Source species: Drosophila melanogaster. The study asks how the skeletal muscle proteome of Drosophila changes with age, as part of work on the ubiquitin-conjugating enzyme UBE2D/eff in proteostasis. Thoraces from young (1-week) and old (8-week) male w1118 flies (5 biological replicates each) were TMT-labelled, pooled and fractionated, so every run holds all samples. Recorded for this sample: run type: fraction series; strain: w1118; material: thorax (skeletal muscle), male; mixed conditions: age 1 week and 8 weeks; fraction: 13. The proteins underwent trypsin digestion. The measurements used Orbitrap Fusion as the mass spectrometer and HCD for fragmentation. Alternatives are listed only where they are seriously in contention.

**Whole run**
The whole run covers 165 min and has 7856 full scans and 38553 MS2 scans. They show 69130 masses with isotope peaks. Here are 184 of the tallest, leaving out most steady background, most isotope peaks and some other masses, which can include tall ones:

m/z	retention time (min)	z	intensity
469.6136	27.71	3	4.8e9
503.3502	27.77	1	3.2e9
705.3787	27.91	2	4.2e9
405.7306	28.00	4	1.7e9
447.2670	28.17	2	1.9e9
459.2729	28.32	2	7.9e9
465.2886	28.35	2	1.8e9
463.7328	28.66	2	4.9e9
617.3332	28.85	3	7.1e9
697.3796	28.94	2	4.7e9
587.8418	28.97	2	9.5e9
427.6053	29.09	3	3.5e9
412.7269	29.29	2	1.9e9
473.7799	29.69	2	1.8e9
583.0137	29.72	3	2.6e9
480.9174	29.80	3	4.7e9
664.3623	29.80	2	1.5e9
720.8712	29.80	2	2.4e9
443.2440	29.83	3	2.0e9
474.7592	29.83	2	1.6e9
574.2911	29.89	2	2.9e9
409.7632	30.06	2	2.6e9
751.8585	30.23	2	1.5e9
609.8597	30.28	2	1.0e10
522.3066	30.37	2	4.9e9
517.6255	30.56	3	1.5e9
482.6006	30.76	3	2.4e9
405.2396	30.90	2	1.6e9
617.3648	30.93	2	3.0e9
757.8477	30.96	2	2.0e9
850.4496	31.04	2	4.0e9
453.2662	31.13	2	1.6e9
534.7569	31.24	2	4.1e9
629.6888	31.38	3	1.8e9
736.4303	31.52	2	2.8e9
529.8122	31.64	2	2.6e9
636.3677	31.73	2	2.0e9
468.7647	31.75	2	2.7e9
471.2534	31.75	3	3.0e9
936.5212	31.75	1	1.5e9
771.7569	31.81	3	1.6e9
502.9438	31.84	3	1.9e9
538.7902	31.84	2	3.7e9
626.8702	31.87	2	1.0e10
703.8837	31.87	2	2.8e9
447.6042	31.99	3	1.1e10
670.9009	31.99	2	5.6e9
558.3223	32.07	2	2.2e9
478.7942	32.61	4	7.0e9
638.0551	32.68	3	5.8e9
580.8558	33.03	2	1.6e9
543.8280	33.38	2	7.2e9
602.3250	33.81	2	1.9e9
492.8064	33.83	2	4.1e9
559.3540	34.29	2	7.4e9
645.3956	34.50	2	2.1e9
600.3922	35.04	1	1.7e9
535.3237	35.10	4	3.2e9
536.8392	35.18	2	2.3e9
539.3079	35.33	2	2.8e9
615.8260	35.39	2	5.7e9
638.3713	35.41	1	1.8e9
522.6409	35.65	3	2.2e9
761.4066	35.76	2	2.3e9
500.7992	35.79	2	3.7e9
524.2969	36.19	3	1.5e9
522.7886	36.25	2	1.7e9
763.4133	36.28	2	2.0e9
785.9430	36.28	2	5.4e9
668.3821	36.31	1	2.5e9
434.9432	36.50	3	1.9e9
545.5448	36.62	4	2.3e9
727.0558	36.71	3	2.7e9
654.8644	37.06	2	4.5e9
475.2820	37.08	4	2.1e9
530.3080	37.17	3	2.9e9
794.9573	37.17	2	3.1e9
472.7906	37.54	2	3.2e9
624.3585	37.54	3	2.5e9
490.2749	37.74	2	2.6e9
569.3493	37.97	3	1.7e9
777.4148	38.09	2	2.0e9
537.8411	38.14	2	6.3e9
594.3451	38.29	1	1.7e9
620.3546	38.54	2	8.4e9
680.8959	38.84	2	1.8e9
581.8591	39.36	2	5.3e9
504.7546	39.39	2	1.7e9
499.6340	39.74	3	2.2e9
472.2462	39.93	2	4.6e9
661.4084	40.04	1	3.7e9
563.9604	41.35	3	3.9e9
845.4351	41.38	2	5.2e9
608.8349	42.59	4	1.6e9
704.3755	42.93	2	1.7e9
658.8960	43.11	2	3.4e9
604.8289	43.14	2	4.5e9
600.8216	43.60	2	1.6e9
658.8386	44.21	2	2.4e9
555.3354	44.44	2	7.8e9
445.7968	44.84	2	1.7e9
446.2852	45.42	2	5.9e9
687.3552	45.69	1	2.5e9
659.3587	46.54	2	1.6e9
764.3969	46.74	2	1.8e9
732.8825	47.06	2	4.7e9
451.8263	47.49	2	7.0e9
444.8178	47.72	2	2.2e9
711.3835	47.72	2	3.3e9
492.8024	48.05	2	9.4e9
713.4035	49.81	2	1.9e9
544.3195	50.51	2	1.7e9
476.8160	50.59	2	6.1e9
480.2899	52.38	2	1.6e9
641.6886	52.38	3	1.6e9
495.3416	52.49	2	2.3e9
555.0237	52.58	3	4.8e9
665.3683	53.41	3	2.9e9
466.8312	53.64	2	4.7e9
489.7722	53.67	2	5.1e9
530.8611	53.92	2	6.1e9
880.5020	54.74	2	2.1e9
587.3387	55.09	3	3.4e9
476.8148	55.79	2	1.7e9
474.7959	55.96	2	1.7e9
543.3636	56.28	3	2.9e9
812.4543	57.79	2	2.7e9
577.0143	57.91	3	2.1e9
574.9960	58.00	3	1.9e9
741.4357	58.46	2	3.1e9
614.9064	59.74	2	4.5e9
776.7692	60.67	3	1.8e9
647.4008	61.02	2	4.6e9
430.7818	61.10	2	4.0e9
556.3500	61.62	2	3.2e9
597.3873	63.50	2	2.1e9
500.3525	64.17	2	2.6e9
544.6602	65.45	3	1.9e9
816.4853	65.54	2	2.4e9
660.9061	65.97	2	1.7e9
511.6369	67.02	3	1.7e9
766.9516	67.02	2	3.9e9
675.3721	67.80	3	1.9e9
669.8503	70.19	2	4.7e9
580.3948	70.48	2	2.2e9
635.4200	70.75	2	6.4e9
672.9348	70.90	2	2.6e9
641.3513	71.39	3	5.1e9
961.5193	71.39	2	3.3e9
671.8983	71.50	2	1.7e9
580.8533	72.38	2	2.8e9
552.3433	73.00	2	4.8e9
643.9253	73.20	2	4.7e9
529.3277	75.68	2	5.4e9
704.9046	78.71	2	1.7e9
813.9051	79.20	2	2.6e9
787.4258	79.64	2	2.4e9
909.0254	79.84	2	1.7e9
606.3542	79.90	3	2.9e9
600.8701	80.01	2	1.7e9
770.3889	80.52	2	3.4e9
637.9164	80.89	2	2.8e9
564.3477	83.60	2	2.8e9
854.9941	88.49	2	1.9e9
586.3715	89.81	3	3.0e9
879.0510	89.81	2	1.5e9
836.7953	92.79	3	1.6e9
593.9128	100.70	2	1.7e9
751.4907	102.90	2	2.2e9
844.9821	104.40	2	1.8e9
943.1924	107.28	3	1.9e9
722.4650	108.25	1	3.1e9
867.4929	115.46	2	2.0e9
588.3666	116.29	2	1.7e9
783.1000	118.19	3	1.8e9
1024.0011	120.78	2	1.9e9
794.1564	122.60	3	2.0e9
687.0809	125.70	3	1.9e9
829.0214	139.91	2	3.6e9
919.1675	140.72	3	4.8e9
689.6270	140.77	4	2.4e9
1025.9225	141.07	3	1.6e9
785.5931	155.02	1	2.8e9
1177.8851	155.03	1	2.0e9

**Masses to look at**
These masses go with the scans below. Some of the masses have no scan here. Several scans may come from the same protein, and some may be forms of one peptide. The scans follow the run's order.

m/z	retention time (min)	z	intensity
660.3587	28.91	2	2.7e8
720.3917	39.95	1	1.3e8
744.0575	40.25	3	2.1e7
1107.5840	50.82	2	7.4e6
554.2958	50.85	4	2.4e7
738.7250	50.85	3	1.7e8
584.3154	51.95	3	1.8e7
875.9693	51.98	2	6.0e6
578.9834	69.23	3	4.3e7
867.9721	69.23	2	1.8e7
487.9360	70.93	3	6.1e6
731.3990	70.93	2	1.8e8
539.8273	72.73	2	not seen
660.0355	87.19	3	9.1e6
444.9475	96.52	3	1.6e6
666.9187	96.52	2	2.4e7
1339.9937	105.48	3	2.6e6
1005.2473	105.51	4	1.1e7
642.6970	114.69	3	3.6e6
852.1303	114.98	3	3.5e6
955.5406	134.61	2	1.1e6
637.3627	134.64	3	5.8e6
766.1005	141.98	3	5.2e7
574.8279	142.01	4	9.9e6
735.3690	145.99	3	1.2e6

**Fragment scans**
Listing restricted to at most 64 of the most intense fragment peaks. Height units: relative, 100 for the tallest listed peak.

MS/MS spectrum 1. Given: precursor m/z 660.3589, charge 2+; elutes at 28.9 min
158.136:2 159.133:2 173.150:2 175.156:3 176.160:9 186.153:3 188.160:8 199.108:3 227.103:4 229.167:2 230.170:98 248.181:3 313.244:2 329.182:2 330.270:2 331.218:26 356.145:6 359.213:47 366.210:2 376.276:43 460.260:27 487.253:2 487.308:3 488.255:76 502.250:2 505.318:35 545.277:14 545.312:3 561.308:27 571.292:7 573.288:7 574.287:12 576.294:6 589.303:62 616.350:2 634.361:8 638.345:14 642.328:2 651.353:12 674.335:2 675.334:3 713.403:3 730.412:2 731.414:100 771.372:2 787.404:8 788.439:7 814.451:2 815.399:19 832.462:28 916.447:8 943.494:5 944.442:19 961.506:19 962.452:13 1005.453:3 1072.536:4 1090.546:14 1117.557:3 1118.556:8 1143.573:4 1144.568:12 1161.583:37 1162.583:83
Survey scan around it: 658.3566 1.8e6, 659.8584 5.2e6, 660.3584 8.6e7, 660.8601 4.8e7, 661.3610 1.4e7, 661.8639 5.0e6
Plausible peptides:
#1 (+229.16)-EETPEEK(+229.16): confident, 99%
Ions assigned: int(TP) (199.11), int(PE) (227.10), intact tag (230.17), a1+ (331.22), int(PEE) (356.15), b1+ (359.21), y4++ (366.21), y1+ (376.28), a2+ (460.26), y2-H2O+ (487.31), b2+ (488.26), y2+ (505.32), a3+ (561.31), b3-H2O+ (571.29), b3+ (589.30), y3-H2O+ (616.35), y3+ (634.36), precursor-H2O++ (651.35), y4-H2O+ (713.40), y4+ (731.41), a5+ (787.40), y5-H2O+ (814.45), b5+ (815.40), y5+ (832.46), a6+ (916.45), y6-H2O+ (943.49), b6+ (944.44), y6+ (961.51)

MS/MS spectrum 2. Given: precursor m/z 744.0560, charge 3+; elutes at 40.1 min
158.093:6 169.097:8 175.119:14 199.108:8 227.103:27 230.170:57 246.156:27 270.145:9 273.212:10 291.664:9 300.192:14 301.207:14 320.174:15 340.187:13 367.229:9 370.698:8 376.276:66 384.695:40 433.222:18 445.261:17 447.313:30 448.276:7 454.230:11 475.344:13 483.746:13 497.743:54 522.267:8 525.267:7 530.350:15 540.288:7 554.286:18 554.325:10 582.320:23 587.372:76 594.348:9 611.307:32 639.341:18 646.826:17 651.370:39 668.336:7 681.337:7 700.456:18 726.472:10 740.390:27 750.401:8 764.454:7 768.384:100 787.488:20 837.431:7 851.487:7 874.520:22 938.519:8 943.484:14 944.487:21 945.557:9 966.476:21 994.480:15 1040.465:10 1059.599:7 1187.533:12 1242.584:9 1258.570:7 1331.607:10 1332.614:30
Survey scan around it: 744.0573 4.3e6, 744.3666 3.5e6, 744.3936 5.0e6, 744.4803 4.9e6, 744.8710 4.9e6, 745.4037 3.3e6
Plausible peptides:
#1 (+229.16)-TNHGEPELNASSIGM(+15.99)AK(+229.16): confident, 99%
Ions assigned: int(EP-CO) (199.11), int(EP) (227.10), intact tag (230.17), b3++ (291.66), b4++ (320.17), int(PEL) (340.19), y1+ (376.28), b5++ (384.70), b6++ (433.22), b2+ (445.26), y2+ (447.31), int(PELN) (454.23), b7++ (497.74), int(PELNA) (525.27), y3-CH4SO+ (530.35), b8++ (554.29), a3+ (554.33), b3+ (582.32), y4-CH4SO+ (587.37), y3+ (594.35), b9++ (611.31), b4+ (639.34), b10++ (646.83), y4+ (651.37), b11-H2O++ (681.34), y5-CH4SO+ (700.46), a5+ (740.39), y5+ (764.45), b5+ (768.38), y6-CH4SO+ (787.49), y6+ (851.49), y7-CH4SO+ (874.52), y7+ (938.52), y8-CH4SO+ (945.56), b7+ (994.48), y9-CH4SO+ (1059.60)

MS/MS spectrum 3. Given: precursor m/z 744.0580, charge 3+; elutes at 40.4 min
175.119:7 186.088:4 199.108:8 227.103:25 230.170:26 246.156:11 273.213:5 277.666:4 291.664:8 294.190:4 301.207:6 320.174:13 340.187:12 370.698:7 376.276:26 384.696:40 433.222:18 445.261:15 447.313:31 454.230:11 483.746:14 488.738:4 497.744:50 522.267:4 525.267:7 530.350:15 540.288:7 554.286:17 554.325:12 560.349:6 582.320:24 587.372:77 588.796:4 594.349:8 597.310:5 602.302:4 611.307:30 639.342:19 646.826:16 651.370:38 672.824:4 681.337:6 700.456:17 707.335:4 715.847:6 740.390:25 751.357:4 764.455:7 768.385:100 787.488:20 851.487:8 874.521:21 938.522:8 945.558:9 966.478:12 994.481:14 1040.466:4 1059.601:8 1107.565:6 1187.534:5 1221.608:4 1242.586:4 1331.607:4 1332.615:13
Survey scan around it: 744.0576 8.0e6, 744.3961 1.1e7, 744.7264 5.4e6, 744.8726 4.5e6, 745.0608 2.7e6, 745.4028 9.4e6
Same precursor as scan 2 and at about the same time. Recurring here: scan 2's b10++, y1+, y2+, y3+, y4+, y5+, y6+ and y7+.
Plausible peptides:
#1 (+229.16)-TNHGEPELNASSIGM(+15.99)AK(+229.16): confident, 99%
Ions assigned: int(NA) (186.09), int(EP-CO) (199.11), int(EP) (227.10), intact tag (230.17), b3++ (291.66), b4++ (320.17), int(PEL) (340.19), y1+ (376.28), b5++ (384.70), b6++ (433.22), b2+ (445.26), y2+ (447.31), int(PELN) (454.23), b7-H2O++ (488.74), b7++ (497.74), int(PELNA) (525.27), y3-CH4SO+ (530.35), b8++ (554.29), a3+ (554.33), b3+ (582.32), y4-CH4SO+ (587.37), y3+ (594.35), b9-H2O++ (602.30), b9++ (611.31), b4+ (639.34), b10++ (646.83), y4+ (651.37), b11-H2O++ (681.34), y5-CH4SO+ (700.46), a5+ (740.39), b5-NH3+ (751.36), y5+ (764.46), b5+ (768.39), y6-CH4SO+ (787.49), y6+ (851.49), y7-CH4SO+ (874.52), y7+ (938.52), y8-CH4SO+ (945.56), b7+ (994.48), y9-CH4SO+ (1059.60), b8+ (1107.57), b9+ (1221.61)

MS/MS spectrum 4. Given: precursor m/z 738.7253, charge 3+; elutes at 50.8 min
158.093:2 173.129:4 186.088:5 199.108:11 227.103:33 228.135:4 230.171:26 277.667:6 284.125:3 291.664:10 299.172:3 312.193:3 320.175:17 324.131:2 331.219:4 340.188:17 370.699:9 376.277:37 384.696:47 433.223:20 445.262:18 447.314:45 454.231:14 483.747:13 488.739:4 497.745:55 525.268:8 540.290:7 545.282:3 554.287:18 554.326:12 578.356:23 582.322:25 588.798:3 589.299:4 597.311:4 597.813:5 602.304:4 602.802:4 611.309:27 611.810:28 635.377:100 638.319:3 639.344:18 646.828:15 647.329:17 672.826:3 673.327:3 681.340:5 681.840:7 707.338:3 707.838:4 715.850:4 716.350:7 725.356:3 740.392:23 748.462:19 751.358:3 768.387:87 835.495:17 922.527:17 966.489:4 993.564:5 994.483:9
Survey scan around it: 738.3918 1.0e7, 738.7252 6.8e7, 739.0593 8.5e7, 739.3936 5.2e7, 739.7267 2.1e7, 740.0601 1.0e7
Relative to scan 2, the neutral mass is about 15.99 Da lighter. The peaks in common include scan 2's b6++, b7+, b7++, b8++, b9++, b10++, y1+ and y2+. Moved by the same mass: that scan's y3+ to 578.36, y4+ to 635.38, y5+ to 748.46, y6+ to 835.50, y7+ to 922.53.
Plausible peptides:
#1 (+229.16)-TNHGEPELNASSIGMAK(+229.16): confident, 99%
Ions assigned: int(NA-CO) (158.09), int(NA) (186.09), int(EP-CO) (199.11), int(EP) (227.10), int(LN) (228.14), intact tag (230.17), int(GEP) (284.13), b3++ (291.66), int(LNA) (299.17), b4++ (320.18), int(HGE) (324.13), b1+ (331.22), int(PEL) (340.19), y1+ (376.28), b5++ (384.70), b6++ (433.22), b2+ (445.26), y2+ (447.31), int(PELN) (454.23), b7-H2O++ (488.74), b7++ (497.75), int(PELNA) (525.27), b8-H2O++ (545.28), b8++ (554.29), a3+ (554.33), y3+ (578.36), b3+ (582.32), b9-H2O++ (602.30), b9-H2O++ isotope (602.80), b9++ (611.31), b9++ isotope (611.81), y4+ (635.38), b10-NH3++ (638.32), b4+ (639.34), b10++ (646.83), b10++ isotope (647.33), b11-H2O++ (681.34), b11-H2O++ isotope (681.84), a5+ (740.39), y5+ (748.46), b5-NH3+ (751.36), b5+ (768.39), y6+ (835.50), y7+ (922.53), a7+ (966.49), y8+ (993.56), b7+ (994.48)

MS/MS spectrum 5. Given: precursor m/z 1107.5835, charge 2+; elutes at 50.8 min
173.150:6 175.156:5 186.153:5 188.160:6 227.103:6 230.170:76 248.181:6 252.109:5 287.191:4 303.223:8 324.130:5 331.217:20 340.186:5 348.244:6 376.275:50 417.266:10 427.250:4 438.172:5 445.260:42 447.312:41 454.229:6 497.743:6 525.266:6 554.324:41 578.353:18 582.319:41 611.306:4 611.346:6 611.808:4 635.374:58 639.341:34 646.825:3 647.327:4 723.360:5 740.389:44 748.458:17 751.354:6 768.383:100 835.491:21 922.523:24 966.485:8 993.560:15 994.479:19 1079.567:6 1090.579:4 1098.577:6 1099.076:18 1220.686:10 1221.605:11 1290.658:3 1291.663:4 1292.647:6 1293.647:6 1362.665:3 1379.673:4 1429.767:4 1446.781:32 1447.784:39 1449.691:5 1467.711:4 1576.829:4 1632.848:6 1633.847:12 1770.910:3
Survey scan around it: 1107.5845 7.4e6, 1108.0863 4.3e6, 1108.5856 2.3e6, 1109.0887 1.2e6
The same neutral mass as scan 4, in a different charge state and at about the same time. Recurring here: scan 4's y1+, y2+, y3+, y4+, y5+, y6+, y7+ and y8+.
Plausible peptides:
#1 (+229.16)-TNHGEPELNASSIGMAK(+229.16): confident, 99%
Ions assigned: int(EP) (227.10), intact tag (230.17), int(NH) (252.11), a1+ (303.22), int(HGE) (324.13), b1+ (331.22), int(PEL) (340.19), y1+ (376.28), a2+ (417.27), b2-H2O+ (427.25), int(NHGE) (438.17), b2+ (445.26), y2+ (447.31), int(PELN) (454.23), int(PELNA) (525.27), a3+ (554.32), y3+ (578.35), b3+ (582.32), b9++ (611.31), a4+ (611.35), b9++ isotope (611.81), y4+ (635.37), b4+ (639.34), b10++ (646.83), b10++ isotope (647.33), a5+ (740.39), y5+ (748.46), b5-NH3+ (751.35), b5+ (768.38), y6+ (835.49), y7+ (922.52), a7+ (966.49), y8+ (993.56), b7+ (994.48), y9-NH3+ (1090.58), precursor-H2O++ (1098.58), precursor-NH3++ (1099.08), y10+ (1220.69), b9+ (1221.61), b10+ (1292.65), b10+ isotope (1293.65), b11+ (1379.67), y12-NH3+ (1429.77), y12+ (1446.78), y12+ isotope (1447.78), b12-NH3+ (1449.69), y14+ (1632.85), y14+ isotope (1633.85)

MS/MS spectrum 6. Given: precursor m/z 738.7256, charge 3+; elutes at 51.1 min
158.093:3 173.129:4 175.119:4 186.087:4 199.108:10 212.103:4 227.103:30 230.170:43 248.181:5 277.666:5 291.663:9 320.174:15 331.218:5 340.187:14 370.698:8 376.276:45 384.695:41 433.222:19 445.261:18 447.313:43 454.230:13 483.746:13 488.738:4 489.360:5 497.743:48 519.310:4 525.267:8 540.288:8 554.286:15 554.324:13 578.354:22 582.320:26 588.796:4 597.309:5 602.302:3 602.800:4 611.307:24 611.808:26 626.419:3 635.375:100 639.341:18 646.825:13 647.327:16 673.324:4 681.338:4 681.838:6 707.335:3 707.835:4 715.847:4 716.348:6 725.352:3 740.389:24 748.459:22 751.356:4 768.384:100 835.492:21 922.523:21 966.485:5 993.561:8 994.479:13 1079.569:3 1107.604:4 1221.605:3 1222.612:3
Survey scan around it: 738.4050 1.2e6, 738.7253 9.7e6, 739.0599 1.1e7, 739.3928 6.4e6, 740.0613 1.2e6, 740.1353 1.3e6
Same precursor as scan 4 and at about the same time. Recurring here: that scan's y1+, y2+, y3+, y4+, y5+, y6+, y7+ and y8+.
Plausible peptides:
#1 (+229.16)-TNHGEPELNASSIGMAK(+229.16): confident, 99%
Ions assigned: int(NA-CO) (158.09), int(NA) (186.09), int(EP-CO) (199.11), int(EP) (227.10), intact tag (230.17), b3++ (291.66), b4++ (320.17), b1+ (331.22), int(PEL) (340.19), y1+ (376.28), b5++ (384.70), b6++ (433.22), b2+ (445.26), y2+ (447.31), int(PELN) (454.23), b7-H2O++ (488.74), b7++ (497.74), int(PELNA) (525.27), b8++ (554.29), a3+ (554.32), y3+ (578.35), b3+ (582.32), b9-H2O++ (602.30), b9-NH3++ (602.80), b9++ (611.31), b9++ isotope (611.81), y4+ (635.38), b4+ (639.34), b10++ (646.83), b10++ isotope (647.33), b11-H2O++ (681.34), b11-H2O++ isotope (681.84), a5+ (740.39), y5+ (748.46), b5-NH3+ (751.36), b5+ (768.38), y6+ (835.49), y7+ (922.52), a7+ (966.49), y8+ (993.56), b7+ (994.48), y9+ (1107.60), b9+ (1221.61), b9+ isotope (1222.61)

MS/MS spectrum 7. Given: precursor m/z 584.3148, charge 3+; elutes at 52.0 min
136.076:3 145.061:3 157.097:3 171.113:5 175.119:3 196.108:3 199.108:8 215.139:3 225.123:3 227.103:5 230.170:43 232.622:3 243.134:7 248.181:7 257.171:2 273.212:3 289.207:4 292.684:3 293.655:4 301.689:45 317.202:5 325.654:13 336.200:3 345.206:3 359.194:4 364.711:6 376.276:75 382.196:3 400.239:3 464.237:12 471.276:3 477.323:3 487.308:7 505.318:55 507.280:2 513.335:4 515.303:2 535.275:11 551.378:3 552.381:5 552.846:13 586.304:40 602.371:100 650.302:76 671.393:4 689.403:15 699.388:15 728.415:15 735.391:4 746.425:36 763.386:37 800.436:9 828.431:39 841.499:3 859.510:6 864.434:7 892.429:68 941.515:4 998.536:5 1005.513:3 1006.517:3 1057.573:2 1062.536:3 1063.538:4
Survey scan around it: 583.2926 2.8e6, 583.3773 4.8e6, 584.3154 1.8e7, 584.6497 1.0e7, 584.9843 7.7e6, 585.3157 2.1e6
Plausible peptides:
#1 (+229.16)-SM(+15.99)ADLELGSPEK(+229.16): confident, 99%
Ions assigned: int(GS) (145.06), int(LG) (171.11), int(PE-CO) (199.11), int(LE-CO) (215.14), int(LE-H2O) (225.12), int(PE) (227.10), intact tag (230.17), int(LE) (243.13), a1+ (289.21), y3-H2O++ (292.68), y3++ (301.69), b1+ (317.20), y4-H2O++ (336.20), y4++ (345.21), y5-H2O++ (364.71), y1+ (376.28), b2-CH4SO+ (400.24), b2+ (464.24), b3-CH4SO+ (471.28), y2-H2O+ (487.31), y2+ (505.32), a3+ (507.28), b3+ (535.28), b4-CH4SO+ (586.30), y3+ (602.37), b4+ (650.30), y4-H2O+ (671.39), y4+ (689.40), b5-CH4SO+ (699.39), y5-H2O+ (728.42), a5+ (735.39), y5+ (746.43), b5+ (763.39), b6-CH4SO+ (828.43), y6-H2O+ (841.50), y6+ (859.51), a6+ (864.43), b6+ (892.43), b7-CH4SO+ (941.52), b8-CH4SO+ (998.54), b7+ (1005.51), b7+ isotope (1006.52), b8+ (1062.54), b8+ isotope (1063.54)

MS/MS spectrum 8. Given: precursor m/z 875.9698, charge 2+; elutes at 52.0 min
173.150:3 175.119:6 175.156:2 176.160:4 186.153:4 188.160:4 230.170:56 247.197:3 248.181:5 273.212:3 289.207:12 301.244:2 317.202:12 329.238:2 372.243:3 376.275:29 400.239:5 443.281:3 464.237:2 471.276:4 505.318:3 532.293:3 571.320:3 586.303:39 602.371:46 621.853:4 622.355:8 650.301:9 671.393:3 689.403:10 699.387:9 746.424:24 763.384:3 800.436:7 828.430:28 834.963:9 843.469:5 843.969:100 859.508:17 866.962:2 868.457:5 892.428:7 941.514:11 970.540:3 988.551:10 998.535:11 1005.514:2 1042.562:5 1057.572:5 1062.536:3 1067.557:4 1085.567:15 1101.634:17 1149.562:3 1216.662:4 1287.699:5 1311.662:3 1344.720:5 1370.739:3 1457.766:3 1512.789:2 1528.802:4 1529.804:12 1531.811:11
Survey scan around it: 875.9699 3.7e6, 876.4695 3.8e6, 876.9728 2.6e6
Same neutral mass as scan 7, at another charge and at about the same time. The peaks in common include scan 7's b7+, b8+, y1+, y2+, y3+, y4+, y5+ and y6+.
Plausible peptides:
#1 (+229.16)-SM(+15.99)ADLELGSPEK(+229.16): confident, 99%
Ions assigned: intact tag (230.17), a1+ (289.21), b1+ (317.20), y1+ (376.28), b2-CH4SO+ (400.24), b2+ (464.24), b3-CH4SO+ (471.28), y2+ (505.32), b4-CH4SO+ (586.30), y3+ (602.37), b4+ (650.30), y4-H2O+ (671.39), y4+ (689.40), b5-CH4SO+ (699.39), y5+ (746.42), b5+ (763.38), b6-CH4SO+ (828.43), precursor-CH4SO++ (843.97), y6+ (859.51), precursor-H2O++ (866.96), b6+ (892.43), b7-CH4SO+ (941.51), y7-H2O+ (970.54), y7+ (988.55), b8-CH4SO+ (998.54), b7+ (1005.51), b8+ (1062.54), b9-CH4SO+ (1085.57), y8+ (1101.63), b9+ (1149.56), y9+ (1216.66), y10+ (1287.70), b11-CH4SO+ (1311.66), y11-CH4SO+ (1370.74)

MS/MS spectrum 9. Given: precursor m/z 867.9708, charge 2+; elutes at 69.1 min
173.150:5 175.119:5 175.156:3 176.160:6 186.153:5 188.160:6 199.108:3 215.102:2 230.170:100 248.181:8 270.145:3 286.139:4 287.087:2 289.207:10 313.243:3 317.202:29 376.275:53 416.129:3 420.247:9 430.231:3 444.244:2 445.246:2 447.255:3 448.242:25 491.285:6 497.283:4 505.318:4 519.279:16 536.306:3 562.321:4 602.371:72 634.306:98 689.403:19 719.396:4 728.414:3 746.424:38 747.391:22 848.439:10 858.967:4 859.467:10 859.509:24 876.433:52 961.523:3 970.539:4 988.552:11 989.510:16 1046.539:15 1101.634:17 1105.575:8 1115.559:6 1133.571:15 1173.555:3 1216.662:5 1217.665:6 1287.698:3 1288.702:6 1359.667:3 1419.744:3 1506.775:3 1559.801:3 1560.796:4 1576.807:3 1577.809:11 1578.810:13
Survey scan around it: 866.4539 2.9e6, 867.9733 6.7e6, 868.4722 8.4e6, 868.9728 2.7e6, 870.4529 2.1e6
Relative to scan 7, the neutral mass is about 16.00 Da lighter. Recurring here: scan 7's b1+, y1+, y2+, y3+, y4+, y5+ and y6+. Moved by the same mass: scan 7's b2+ to 448.24, b3+ to 519.28, b4+ to 634.31, b5+ to 747.39, b6+ to 876.43.
Plausible peptides:
#1 (+229.16)-SMADLELGSPEK(+229.16): confident, 99%
Ions assigned: intact tag (230.17), a1+ (289.21), b1+ (317.20), y1+ (376.28), a2+ (420.25), b2-H2O+ (430.23), b2+ (448.24), a3+ (491.29), y2+ (505.32), b3+ (519.28), y3+ (602.37), b4+ (634.31), y4+ (689.40), a5+ (719.40), y5-H2O+ (728.41), y5+ (746.42), b5+ (747.39), a6+ (848.44), precursor-H2O++ (858.97), y6+ (859.51), b6+ (876.43), a7+ (961.52), y7-H2O+ (970.54), y7+ (988.55), b7+ (989.51), b8+ (1046.54), y8+ (1101.63), a9+ (1105.58), b9-H2O+ (1115.56), b9+ (1133.57), y9+ (1216.66), y9+ isotope (1217.67), y10+ (1287.70), b11+ (1359.67)

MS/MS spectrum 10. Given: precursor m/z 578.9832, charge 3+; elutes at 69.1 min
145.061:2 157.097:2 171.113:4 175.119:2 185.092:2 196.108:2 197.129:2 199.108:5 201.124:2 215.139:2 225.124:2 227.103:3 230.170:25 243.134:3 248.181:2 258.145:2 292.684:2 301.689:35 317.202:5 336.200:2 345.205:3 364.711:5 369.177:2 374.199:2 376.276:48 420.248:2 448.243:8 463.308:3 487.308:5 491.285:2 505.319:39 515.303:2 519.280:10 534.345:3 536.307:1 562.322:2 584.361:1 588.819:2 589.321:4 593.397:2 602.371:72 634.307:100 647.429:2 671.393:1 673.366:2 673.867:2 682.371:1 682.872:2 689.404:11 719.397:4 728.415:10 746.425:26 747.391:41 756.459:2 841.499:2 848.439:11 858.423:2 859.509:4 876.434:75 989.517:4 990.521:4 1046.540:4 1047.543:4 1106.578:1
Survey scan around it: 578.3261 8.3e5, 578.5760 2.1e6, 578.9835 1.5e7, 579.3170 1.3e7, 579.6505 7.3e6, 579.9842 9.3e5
The same neutral mass as scan 9, in a different charge state and at about the same time. Shared peaks include scan 9's b7+, b8+, y1+, y2+, y3+, y4+, y5+ and y6+.
Plausible peptides:
#1 (+229.16)-SMADLELGSPEK(+229.16): confident, 99%
Ions assigned: int(GS) (145.06), int(SP-CO) (157.10), int(LG) (171.11), int(SP) (185.09), int(PE-CO) (199.11), int(LE-CO) (215.14), int(LE-H2O) (225.12), int(PE) (227.10), intact tag (230.17), int(LE) (243.13), int(LGS) (258.15), y3-H2O++ (292.68), y3++ (301.69), b1+ (317.20), y4-H2O++ (336.20), y4++ (345.21), y5-H2O++ (364.71), y1+ (376.28), a2+ (420.25), b2+ (448.24), y2-H2O+ (487.31), a3+ (491.29), y2+ (505.32), b3+ (519.28), y3-H2O+ (584.36), y3+ (602.37), b4+ (634.31), y4-H2O+ (671.39), y4+ (689.40), a5+ (719.40), y5-H2O+ (728.42), y5+ (746.43), b5+ (747.39), y6-H2O+ (841.50), a6+ (848.44), b6-H2O+ (858.42), y6+ (859.51), b6+ (876.43), b7+ (989.52), b7+ isotope (990.52), b8+ (1046.54), b8+ isotope (1047.54)

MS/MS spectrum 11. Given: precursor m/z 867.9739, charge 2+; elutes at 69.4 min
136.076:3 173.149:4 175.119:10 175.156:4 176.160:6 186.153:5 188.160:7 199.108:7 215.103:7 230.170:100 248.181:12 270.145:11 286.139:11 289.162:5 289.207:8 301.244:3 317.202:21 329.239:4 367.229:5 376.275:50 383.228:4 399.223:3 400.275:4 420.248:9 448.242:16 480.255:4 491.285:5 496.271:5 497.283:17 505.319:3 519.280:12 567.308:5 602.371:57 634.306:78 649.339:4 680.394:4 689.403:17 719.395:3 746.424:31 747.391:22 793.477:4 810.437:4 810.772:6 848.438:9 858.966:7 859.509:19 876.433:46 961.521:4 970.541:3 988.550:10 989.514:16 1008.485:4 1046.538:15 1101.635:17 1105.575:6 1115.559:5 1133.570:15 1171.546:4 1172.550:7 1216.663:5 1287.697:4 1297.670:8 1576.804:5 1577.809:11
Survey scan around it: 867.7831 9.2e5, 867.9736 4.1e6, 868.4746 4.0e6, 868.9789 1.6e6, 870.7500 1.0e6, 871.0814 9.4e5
The same neutral mass as scan 10, in a different charge state and at about the same time. Recurring here: scan 10's b7+, b8+, y1+, y2+, y3+, y4+, y5+ and y6+.
Plausible peptides:
#1 (+229.16)-SMADLELGSPEK(+229.16): confident, 99%
Ions assigned: intact tag (230.17), a1+ (289.21), b1+ (317.20), y1+ (376.28), a2+ (420.25), b2+ (448.24), a3+ (491.29), y2+ (505.32), b3+ (519.28), y3+ (602.37), b4+ (634.31), y4+ (689.40), a5+ (719.40), y5+ (746.42), b5+ (747.39), a6+ (848.44), precursor-H2O++ (858.97), y6+ (859.51), b6+ (876.43), a7+ (961.52), y7-H2O+ (970.54), y7+ (988.55), b7+ (989.51), b8+ (1046.54), y8+ (1101.64), a9+ (1105.58), b9-H2O+ (1115.56), b9+ (1133.57), y9+ (1216.66), y10+ (1287.70)

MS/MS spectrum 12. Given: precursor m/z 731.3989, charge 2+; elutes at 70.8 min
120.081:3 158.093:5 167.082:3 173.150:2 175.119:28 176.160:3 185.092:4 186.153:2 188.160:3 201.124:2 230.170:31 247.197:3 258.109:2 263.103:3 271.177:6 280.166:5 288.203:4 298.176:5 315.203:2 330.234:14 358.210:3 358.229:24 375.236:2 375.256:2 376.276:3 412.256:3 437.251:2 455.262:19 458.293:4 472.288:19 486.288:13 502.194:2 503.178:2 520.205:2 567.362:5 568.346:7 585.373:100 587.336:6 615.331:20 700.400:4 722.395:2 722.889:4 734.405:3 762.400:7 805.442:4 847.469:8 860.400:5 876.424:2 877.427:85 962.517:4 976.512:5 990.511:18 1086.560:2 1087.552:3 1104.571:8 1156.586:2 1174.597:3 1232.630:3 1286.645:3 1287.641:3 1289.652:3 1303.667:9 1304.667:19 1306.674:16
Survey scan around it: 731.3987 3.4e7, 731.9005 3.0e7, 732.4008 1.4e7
Plausible peptides:
#1 (+229.16)-QQEFDLPSLR: confident, 99%
Ions assigned: immonium F (120.08), y1-NH3+ (158.09), int(PS-H2O) (167.08), y1+ (175.12), int(PS) (185.09), int(SL) (201.12), intact tag (230.17), int(QE) (258.11), int(FD) (263.10), y2-NH3+ (271.18), int(LPS-H2O) (280.17), y2+ (288.20), int(LPS) (298.18), a1+ (330.23), y3-NH3+ (358.21), b1+ (358.23), y3+ (375.24), y4-NH3+ (455.26), a2+ (458.29), y4+ (472.29), b2+ (486.29), int(QEFD) (520.21), y5-H2O+ (567.36), y5-NH3+ (568.35), y5+ (585.37), a3+ (587.34), b3+ (615.33), y6+ (700.40), precursor-H2O++ (722.40), precursor-NH3++ (722.89), a4+ (734.41), b4+ (762.40), y7+ (847.47), b5-NH3+ (860.40), b5+ (877.43), a6+ (962.52), y8+ (976.51), b6+ (990.51), y9-H2O+ (1086.56), y9+ (1104.57), b8-H2O+ (1156.59), b8+ (1174.60)

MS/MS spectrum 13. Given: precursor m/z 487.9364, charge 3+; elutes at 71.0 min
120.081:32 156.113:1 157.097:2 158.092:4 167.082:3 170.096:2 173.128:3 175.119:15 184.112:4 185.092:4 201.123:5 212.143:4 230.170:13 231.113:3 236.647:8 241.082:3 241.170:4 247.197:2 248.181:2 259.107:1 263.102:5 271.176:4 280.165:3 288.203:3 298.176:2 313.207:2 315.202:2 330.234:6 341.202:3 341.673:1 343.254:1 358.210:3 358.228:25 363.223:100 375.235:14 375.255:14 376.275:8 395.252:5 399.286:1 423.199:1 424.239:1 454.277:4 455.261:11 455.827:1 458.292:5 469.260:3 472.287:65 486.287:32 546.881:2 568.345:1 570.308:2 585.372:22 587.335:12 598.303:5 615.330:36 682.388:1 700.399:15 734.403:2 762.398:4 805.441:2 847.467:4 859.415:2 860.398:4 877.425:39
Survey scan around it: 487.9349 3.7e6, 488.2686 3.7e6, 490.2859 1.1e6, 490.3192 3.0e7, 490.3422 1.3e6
The same neutral mass as scan 12, in a different charge state and at about the same time. Shared peaks include that scan's b5+, y1+, y2+, y3+, y4+, y5+, y6+ and y7+.
Plausible peptides:
#1 (+229.16)-QQEFDLPSLR: confident, 99%
Ions assigned: immonium F (120.08), int(PS-CO) (157.10), y1-NH3+ (158.09), int(PS-H2O) (167.08), int(SL-CO) (173.13), y1+ (175.12), int(PS) (185.09), int(SL) (201.12), intact tag (230.17), y4++ (236.65), int(FD) (263.10), y2-NH3+ (271.18), int(LPS-H2O) (280.17), y2+ (288.20), int(LPS) (298.18), a1+ (330.23), y3-NH3+ (358.21), b1+ (358.23), y3+ (375.24), y7++ (424.24), y4-H2O+ (454.28), y4-NH3+ (455.26), a2+ (458.29), b2-NH3+ (469.26), y4+ (472.29), b2+ (486.29), y5-NH3+ (568.35), y5+ (585.37), a3+ (587.34), b3-NH3+ (598.30), b3+ (615.33), y6-H2O+ (682.39), y6+ (700.40), a4+ (734.40), b4+ (762.40), y7+ (847.47), b5-H2O+ (859.42), b5-NH3+ (860.40), b5+ (877.43)

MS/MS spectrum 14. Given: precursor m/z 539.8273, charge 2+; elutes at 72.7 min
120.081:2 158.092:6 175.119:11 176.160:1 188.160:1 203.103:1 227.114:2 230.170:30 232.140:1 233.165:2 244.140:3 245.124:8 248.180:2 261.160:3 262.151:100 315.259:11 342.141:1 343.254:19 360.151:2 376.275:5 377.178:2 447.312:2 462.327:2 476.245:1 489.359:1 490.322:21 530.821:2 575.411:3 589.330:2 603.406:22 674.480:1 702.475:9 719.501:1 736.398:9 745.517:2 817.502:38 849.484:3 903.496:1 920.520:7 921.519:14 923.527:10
Plausible peptides:
#1 (+229.16)-IFLVDSR: confident, 99%
Ions assigned: immonium F (120.08), y1-NH3+ (158.09), y1+ (175.12), intact tag (230.17), int(FL-CO) (233.17), y2-H2O+ (244.14), y2-NH3+ (245.12), int(FL) (261.16), y2+ (262.15), a1+ (315.26), b1+ (343.25), y3-NH3+ (360.15), y3+ (377.18), a2+ (462.33), y4+ (476.25), b2+ (490.32), precursor-H2O++ (530.82), a3+ (575.41), y5+ (589.33), b3+ (603.41), a4+ (674.48), b4+ (702.48), y6+ (736.40), b5+ (817.50)

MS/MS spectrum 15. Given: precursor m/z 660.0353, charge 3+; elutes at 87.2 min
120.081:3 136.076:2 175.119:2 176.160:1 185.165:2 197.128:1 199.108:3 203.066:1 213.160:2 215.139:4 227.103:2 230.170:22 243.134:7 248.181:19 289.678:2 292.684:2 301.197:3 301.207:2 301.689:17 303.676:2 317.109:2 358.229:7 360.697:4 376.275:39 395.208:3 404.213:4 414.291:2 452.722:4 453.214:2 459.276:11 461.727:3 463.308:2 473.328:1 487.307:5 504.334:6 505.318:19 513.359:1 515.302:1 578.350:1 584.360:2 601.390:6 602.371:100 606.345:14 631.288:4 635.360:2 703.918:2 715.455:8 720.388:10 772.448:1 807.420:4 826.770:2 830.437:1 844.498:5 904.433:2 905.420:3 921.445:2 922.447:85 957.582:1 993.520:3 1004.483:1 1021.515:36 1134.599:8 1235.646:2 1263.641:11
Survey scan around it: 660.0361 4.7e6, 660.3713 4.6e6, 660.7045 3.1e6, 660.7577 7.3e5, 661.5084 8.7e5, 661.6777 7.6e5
Plausible peptides:
#1 (+229.16)-QTFNSDVLEIPEK(+229.16): confident, 99%
Ions assigned: immonium F (120.08), int(VL-CO) (185.17), int(PE-CO) (199.11), int(SD) (203.07), int(VL) (213.16), int(LE-CO) (215.14), int(PE) (227.10), intact tag (230.17), int(LE) (243.13), y3-H2O++ (292.68), y3++ (301.69), int(NSD) (317.11), b1+ (358.23), y1+ (376.28), b2+ (459.28), y2-H2O+ (487.31), y2+ (505.32), a3+ (578.35), y3-H2O+ (584.36), y3+ (602.37), b3+ (606.35), y4+ (715.46), b4+ (720.39), b5+ (807.42), y5+ (844.50), b6-H2O+ (904.43), b6-NH3+ (905.42), b6+ (922.45), y6+ (957.58), a7+ (993.52), b7-NH3+ (1004.48), b7+ (1021.52), b8+ (1134.60), a9+ (1235.65), b9+ (1263.64)

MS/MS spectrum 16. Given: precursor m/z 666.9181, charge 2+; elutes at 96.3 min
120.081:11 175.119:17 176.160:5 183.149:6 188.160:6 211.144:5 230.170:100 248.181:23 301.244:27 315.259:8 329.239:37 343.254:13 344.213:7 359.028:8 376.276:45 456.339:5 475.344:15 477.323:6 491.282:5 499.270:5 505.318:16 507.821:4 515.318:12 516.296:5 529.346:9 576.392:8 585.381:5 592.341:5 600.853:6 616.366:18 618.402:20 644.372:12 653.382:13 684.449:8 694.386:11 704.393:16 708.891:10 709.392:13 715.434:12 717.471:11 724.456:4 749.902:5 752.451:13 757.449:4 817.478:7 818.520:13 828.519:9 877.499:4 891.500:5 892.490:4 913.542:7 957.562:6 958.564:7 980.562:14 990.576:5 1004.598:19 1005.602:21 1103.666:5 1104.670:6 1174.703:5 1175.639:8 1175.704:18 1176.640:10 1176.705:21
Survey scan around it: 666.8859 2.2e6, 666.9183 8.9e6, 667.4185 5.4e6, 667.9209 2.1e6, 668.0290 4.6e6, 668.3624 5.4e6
Plausible peptides:
#1 (+229.16)-VWTVLEK(+229.16): confident, 99%
Ions assigned: intact tag (230.17), a1+ (301.24), b1+ (329.24), y1+ (376.28), y2+ (505.32), b2+ (515.32), b3+ (616.37), y3+ (618.40), b4+ (715.43), y4+ (717.47), y5+ (818.52), b5+ (828.52), b6+ (957.56), b6+ isotope (958.56), y6+ (1004.60), y6+ isotope (1005.60)

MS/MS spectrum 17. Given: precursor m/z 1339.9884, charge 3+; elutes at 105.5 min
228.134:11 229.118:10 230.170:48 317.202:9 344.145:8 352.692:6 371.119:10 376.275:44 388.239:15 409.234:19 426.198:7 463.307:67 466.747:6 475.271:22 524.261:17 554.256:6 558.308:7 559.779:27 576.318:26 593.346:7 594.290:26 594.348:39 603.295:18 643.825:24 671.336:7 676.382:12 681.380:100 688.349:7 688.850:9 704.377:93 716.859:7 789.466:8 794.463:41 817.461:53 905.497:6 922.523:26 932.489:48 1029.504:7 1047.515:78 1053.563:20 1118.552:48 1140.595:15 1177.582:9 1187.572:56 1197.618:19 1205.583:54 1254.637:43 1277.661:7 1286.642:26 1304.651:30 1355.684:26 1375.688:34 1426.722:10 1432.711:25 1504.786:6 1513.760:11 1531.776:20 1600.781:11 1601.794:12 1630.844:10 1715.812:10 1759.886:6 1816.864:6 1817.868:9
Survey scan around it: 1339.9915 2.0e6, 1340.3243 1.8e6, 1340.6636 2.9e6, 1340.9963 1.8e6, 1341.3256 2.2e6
Plausible peptides:
#1 (+229.16)-SASTQIDDASVAGVVESAGNLTDSSATGGSMQLSMSK(+229.16): confident, 99%
Ions assigned: int(NL) (228.13), int(ID) (229.12), intact tag (230.17), b1+ (317.20), int(IDD) (344.15), y1+ (376.28), b2+ (388.24), y2+ (463.31), b3+ (475.27), b4-H2O+ (558.31), b4+ (576.32), y3+ (594.35), a5+ (676.38), y4+ (681.38), b5+ (704.38), a6+ (789.47), y5+ (794.46), b6+ (817.46), y6-NH3+ (905.50), y6+ (922.52), b7+ (932.49), b8-H2O+ (1029.50), b8+ (1047.52), y7+ (1053.56), b9+ (1118.55), y8+ (1140.60), a10+ (1177.58), b10-H2O+ (1187.57), y9+ (1197.62), b10+ (1205.58), y10+ (1254.64), b11-H2O+ (1286.64), b11+ (1304.65), y11+ (1355.68), b12+ (1375.69), y12+ (1426.72), b13+ (1432.71), y13+ (1513.76), b14+ (1531.78), y14+ (1600.78), y14+ isotope (1601.79), b15+ (1630.84), y15+ (1715.81), b16+ (1759.89), y16+ (1816.86), y16+ isotope (1817.87)

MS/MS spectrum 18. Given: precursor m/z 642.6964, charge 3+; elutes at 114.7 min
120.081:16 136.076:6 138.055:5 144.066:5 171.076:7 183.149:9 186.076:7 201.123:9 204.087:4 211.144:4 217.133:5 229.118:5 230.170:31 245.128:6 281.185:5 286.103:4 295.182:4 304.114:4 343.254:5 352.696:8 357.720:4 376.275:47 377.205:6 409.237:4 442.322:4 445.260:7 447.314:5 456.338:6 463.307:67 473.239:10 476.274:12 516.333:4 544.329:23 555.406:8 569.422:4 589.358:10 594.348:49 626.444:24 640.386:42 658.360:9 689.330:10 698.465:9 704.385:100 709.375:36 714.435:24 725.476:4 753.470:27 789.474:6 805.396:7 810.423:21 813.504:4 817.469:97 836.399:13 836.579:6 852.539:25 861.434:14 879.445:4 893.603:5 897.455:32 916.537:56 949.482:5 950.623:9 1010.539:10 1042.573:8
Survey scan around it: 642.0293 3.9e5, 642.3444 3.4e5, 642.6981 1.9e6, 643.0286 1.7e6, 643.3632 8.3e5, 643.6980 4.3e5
Plausible peptides:
#1 (+229.16)-M(+15.99)VIDIVLSTDMSK(+229.16): confident, 99%
Ions assigned: int(LS) (201.12), int(ID) (229.12), intact tag (230.17), int(STD-H2O) (286.10), int(STD) (304.11), y1+ (376.28), b1+ (377.21), y2+ (463.31), b2+ (476.27), b3+ (589.36), y3+ (594.35), b4-CH4SO+ (640.39), b4+ (704.39), y4+ (709.38), b5-CH4SO+ (753.47), a5+ (789.47), y5+ (810.42), b5+ (817.47), b6-CH4SO+ (852.54), y6-H2O+ (879.45), y6+ (897.46), b6+ (916.54), y7+ (1010.54)

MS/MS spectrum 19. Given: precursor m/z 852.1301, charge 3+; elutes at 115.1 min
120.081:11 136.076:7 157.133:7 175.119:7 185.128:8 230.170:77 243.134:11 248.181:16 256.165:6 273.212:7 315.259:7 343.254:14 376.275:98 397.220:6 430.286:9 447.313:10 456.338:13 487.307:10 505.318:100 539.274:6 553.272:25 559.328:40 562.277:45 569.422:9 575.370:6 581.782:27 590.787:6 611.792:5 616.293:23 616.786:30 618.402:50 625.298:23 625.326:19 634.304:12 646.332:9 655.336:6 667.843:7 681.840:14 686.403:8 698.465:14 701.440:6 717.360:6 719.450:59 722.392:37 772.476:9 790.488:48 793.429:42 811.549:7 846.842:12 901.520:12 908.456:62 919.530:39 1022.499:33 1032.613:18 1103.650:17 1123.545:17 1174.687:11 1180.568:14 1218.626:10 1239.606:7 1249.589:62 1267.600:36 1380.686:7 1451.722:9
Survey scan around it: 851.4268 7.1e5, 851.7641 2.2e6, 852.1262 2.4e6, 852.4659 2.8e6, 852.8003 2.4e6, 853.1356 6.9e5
Plausible peptides:
#1 (+229.16)-SLEYADNTGSIAALEATLEK(+229.16): confident, 98%
Ions assigned: immonium Y (136.08), int(IA-CO) (157.13), int(IA) (185.13), intact tag (230.17), int(LE) (243.13), int(IAA) (256.17), y1+ (376.28), b2+ (430.29), y2-H2O+ (487.31), y2+ (505.32), b3+ (559.33), y3+ (618.40), y4-H2O+ (701.44), y4+ (719.45), b4+ (722.39), y5-H2O+ (772.48), y5+ (790.49), b5+ (793.43), y6-H2O+ (901.52), b6+ (908.46), y6+ (919.53), b7+ (1022.50), y7+ (1032.61), y8+ (1103.65), b8+ (1123.55), y9+ (1174.69), b9+ (1180.57), a10+ (1239.61), b10-H2O+ (1249.59), b10+ (1267.60), b11+ (1380.69), b12+ (1451.72)

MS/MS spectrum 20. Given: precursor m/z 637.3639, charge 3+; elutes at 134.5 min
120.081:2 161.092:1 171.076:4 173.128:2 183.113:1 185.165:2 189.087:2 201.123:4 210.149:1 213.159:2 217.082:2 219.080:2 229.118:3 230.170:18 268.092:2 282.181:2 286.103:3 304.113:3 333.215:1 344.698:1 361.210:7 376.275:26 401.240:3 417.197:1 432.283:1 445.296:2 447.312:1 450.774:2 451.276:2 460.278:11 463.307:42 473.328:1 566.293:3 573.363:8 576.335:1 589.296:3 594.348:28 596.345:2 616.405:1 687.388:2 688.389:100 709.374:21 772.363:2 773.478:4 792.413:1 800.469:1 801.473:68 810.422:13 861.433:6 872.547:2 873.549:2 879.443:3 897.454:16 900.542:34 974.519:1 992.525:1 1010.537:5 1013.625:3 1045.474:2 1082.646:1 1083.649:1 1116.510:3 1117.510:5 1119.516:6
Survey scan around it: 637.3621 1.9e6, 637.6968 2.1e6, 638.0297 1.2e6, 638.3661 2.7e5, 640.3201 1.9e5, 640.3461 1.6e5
Compared with scan 18, this peptide measures about 16.00 Da lighter. Recurring here: that scan's y1+, y2+, y3+, y4+, y5+, y6+ and y7+. Shifted by that mass: scan 18's b1+ to 361.21, b2+ to 460.28, b3+ to 573.36, b4+ to 688.39, b5+ to 801.47.
Plausible peptides:
#1 (+229.16)-MVIDIVLSTDMSK(+229.16): confident, 99%
Ions assigned: int(ST-CO) (161.09), int(ST-H2O) (171.08), int(LS-CO) (173.13), int(LS-H2O) (183.11), int(VI-CO) (185.17), int(ST) (189.09), int(LS) (201.12), int(VI) (213.16), int(TD) (217.08), int(MS) (219.08), int(ID) (229.12), intact tag (230.17), int(STD-H2O) (286.10), int(STD) (304.11), a1+ (333.22), b1+ (361.21), y1+ (376.28), int(VLST) (401.24), int(LSTD) (417.20), a2+ (432.28), y2-H2O+ (445.30), b2+ (460.28), y2+ (463.31), b3+ (573.36), y3-H2O+ (576.34), y3+ (594.35), b4+ (688.39), y4+ (709.37), a5+ (773.48), y5-H2O+ (792.41), b5+ (801.47), y5+ (810.42), a6+ (872.55), y6-H2O+ (879.44), y6+ (897.45), b6+ (900.54), y7-H2O+ (992.53), y7+ (1010.54), b7+ (1013.63), b8-H2O+ (1082.65), b8-H2O+ isotope (1083.65)

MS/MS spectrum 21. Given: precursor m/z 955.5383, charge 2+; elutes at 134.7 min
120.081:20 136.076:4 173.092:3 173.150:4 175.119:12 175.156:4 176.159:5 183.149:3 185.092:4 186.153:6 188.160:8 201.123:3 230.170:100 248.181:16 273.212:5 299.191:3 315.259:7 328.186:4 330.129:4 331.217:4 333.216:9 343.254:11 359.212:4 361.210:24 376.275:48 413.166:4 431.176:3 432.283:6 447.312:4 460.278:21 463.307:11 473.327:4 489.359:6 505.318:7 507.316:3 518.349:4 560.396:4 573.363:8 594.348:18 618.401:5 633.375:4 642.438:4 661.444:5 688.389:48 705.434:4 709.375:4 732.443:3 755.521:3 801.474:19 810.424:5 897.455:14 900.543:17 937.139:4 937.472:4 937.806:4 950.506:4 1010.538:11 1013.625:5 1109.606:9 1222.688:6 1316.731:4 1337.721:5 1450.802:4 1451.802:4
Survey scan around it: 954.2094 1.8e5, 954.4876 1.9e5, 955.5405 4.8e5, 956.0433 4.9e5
The same neutral mass as scan 20, at another charge and at about the same time. Shared peaks include that scan's b7+, y1+, y2+, y3+, y4+, y5+, y6+ and y7+.
Plausible peptides:
#1 (+229.16)-MVIDIVLSTDMSK(+229.16): confident, 99%
Ions assigned: int(LS) (201.12), intact tag (230.17), int(VID) (328.19), a1+ (333.22), b1+ (361.21), y1+ (376.28), a2+ (432.28), b2+ (460.28), y2+ (463.31), b3+ (573.36), y3+ (594.35), b4+ (688.39), y4+ (709.38), b5+ (801.47), y5+ (810.42), y6+ (897.46), b6+ (900.54), y7+ (1010.54), b7+ (1013.63), y8+ (1109.61), y9+ (1222.69), b10+ (1316.73), y10+ (1337.72), y11+ (1450.80), y11+ isotope (1451.80)

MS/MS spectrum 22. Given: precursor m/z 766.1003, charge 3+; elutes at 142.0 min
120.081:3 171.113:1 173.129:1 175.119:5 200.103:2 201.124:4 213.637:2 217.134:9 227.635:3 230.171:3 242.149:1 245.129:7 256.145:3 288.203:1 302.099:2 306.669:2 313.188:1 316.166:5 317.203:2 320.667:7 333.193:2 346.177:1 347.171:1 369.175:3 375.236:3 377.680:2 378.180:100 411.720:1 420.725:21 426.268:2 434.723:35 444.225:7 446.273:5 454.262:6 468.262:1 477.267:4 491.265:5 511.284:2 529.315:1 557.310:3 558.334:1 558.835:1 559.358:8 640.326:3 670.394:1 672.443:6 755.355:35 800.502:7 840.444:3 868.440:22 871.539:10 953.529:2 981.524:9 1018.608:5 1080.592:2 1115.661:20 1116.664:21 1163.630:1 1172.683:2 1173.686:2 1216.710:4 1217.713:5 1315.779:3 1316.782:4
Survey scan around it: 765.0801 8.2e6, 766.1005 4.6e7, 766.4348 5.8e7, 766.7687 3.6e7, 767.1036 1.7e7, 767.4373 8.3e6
Plausible peptides:
#1 (+229.16)-SHGEDLIVTPFAQILASLR: confident, 99%
Ions assigned: immonium F (120.08), int(VT-CO) (173.13), y1+ (175.12), int(AQ) (200.10), int(VT) (201.12), int(PF-CO) (217.13), b2++ (227.64), intact tag (230.17), int(QI) (242.15), int(PF) (245.13), b3++ (256.15), y2+ (288.20), int(GED) (302.10), int(AQI) (313.19), int(PFA) (316.17), b1+ (317.20), b4++ (320.67), int(TPF) (346.18), int(FAQ) (347.17), b5-H2O++ (369.18), y3+ (375.24), b5++ (378.18), a2+ (426.27), b6++ (434.72), int(PFAQ) (444.23), y4+ (446.27), b2+ (454.26), b7++ (491.27), b3+ (511.28), int(PFAQI) (557.31), y10++ (558.33), y10++ isotope (558.84), y5+ (559.36), b4+ (640.33), int(PFAQIL) (670.39), y6+ (672.44), b5+ (755.36), y7+ (800.50), a6+ (840.44), b6+ (868.44), y8+ (871.54), a7+ (953.53), b7+ (981.52), y9+ (1018.61), b8+ (1080.59), y10+ (1115.66), y10+ isotope (1116.66), b9-H2O+ (1163.63), y11+ (1216.71), y11+ isotope (1217.71), y12+ (1315.78), y12+ isotope (1316.78)

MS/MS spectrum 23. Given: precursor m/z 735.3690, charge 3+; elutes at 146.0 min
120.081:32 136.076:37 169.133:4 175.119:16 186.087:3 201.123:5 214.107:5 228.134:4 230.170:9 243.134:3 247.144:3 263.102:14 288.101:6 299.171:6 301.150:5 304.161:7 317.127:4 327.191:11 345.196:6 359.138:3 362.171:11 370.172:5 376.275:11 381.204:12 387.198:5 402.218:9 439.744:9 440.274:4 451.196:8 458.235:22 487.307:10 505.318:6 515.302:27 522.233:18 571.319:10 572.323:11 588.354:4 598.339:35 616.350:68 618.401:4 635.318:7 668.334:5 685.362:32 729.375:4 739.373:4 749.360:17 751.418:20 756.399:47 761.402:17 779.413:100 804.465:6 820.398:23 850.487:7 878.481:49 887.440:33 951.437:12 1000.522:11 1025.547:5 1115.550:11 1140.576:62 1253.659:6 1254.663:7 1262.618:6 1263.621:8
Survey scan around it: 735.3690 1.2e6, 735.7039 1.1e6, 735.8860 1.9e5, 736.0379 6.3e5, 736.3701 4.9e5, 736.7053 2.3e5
Plausible peptides:
#1 (+229.16)-DGITYVFDLMANLAM(+15.99)ER: confident, 99%
Ions assigned: immonium F (120.08), immonium Y (136.08), y1+ (175.12), int(AN) (186.09), int(NL) (228.13), intact tag (230.17), int(VF) (247.14), int(FD) (263.10), int(ANL) (299.17), y2+ (304.16), int(MAN) (317.13), b1+ (345.20), int(VFD) (362.17), y3-CH4SO+ (387.20), b2+ (402.22), y3+ (451.20), y4-CH4SO+ (458.24), a3+ (487.31), b3+ (515.30), y4+ (522.23), y5-CH4SO+ (571.32), a4+ (588.35), b4-H2O+ (598.34), b4+ (616.35), y5+ (635.32), y6-CH4SO+ (685.36), y6+ (749.36), a5+ (751.42), y7-CH4SO+ (756.40), b5-H2O+ (761.40), b5+ (779.41), y7+ (820.40), a6+ (850.49), b6+ (878.48), y8-CH4SO+ (887.44), y8+ (951.44), y9-CH4SO+ (1000.52), b7+ (1025.55), y10-CH4SO+ (1115.55), b8+ (1140.58), b9+ (1253.66), b9+ isotope (1254.66), y11-CH4SO+ (1262.62), y11-CH4SO+ isotope (1263.62)

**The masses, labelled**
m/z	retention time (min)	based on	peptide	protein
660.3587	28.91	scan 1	(+229.16)-EETPEEK(+229.16)	Ttc19
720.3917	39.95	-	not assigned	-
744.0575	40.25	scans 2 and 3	(+229.16)-TNHGEPELNASSIGM(+15.99)AK(+229.16)	CG7766
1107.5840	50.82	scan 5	(+229.16)-TNHGEPELNASSIGMAK(+229.16)	CG7766
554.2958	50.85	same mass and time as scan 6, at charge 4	(+229.16)-TNHGEPELNASSIGMAK(+229.16)	CG7766
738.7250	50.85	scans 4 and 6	(+229.16)-TNHGEPELNASSIGMAK(+229.16)	CG7766
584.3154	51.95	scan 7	(+229.16)-SM(+15.99)ADLELGSPEK(+229.16)	dnc
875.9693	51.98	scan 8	(+229.16)-SM(+15.99)ADLELGSPEK(+229.16)	dnc
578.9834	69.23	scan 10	(+229.16)-SMADLELGSPEK(+229.16)	dnc
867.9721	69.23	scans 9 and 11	(+229.16)-SMADLELGSPEK(+229.16)	dnc
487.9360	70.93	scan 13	(+229.16)-QQEFDLPSLR	dnc
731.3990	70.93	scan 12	(+229.16)-QQEFDLPSLR	dnc
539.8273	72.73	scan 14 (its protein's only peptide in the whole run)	(+229.16)-IFLVDSR	Rassf (rests on one peptide)
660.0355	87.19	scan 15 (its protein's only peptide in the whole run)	(+229.16)-QTFNSDVLEIPEK(+229.16)	anon-EST:Posey170 (rests on one peptide)
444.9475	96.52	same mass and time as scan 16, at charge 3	(+229.16)-VWTVLEK(+229.16)	CG7766
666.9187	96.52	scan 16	(+229.16)-VWTVLEK(+229.16)	CG7766
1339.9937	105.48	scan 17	(+229.16)-SASTQIDDASVAGVVESAGNLTDSSATGGSMQLSMSK(+229.16)	dnc
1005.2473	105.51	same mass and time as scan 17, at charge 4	(+229.16)-SASTQIDDASVAGVVESAGNLTDSSATGGSMQLSMSK(+229.16)	dnc
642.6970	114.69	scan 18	(+229.16)-M(+15.99)VIDIVLSTDMSK(+229.16)	dnc
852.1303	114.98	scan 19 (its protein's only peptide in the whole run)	(+229.16)-SLEYADNTGSIAALEATLEK(+229.16)	trio (rests on one peptide)
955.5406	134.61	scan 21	(+229.16)-MVIDIVLSTDMSK(+229.16)	dnc
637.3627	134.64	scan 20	(+229.16)-MVIDIVLSTDMSK(+229.16)	dnc
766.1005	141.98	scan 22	(+229.16)-SHGEDLIVTPFAQILASLR	dnc
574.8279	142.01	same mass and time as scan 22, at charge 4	(+229.16)-SHGEDLIVTPFAQILASLR	dnc
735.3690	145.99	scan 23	(+229.16)-DGITYVFDLMANLAM(+15.99)ER	Ttc19

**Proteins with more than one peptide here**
- Scans 1 and 23: 2 peptides of Tetratricopeptide repeat protein 19 homolog, mitochondrial (Ttc19, Q8SYD0). These scans cover residues 90-96 and 134-150 of its 369 residues.
- Scans 2, 3, 4, 5, 6 and 16: 2 peptides of Probable phosphorylase b kinase regulatory subunit alpha (CG7766, Q9W391). These scans cover residues 190-206 and 1078-1084 of its 1247 residues.
- Scans 7, 8, 9, 10, 11, 12, 13, 17, 18, 20, 21 and 22: 5 peptides of 3',5'-cyclic-AMP phosphodiesterase (dnc, P12252). These scans cover residues 40-51, 263-299, 457-475, 588-597 and 835-847 of its 1070 residues.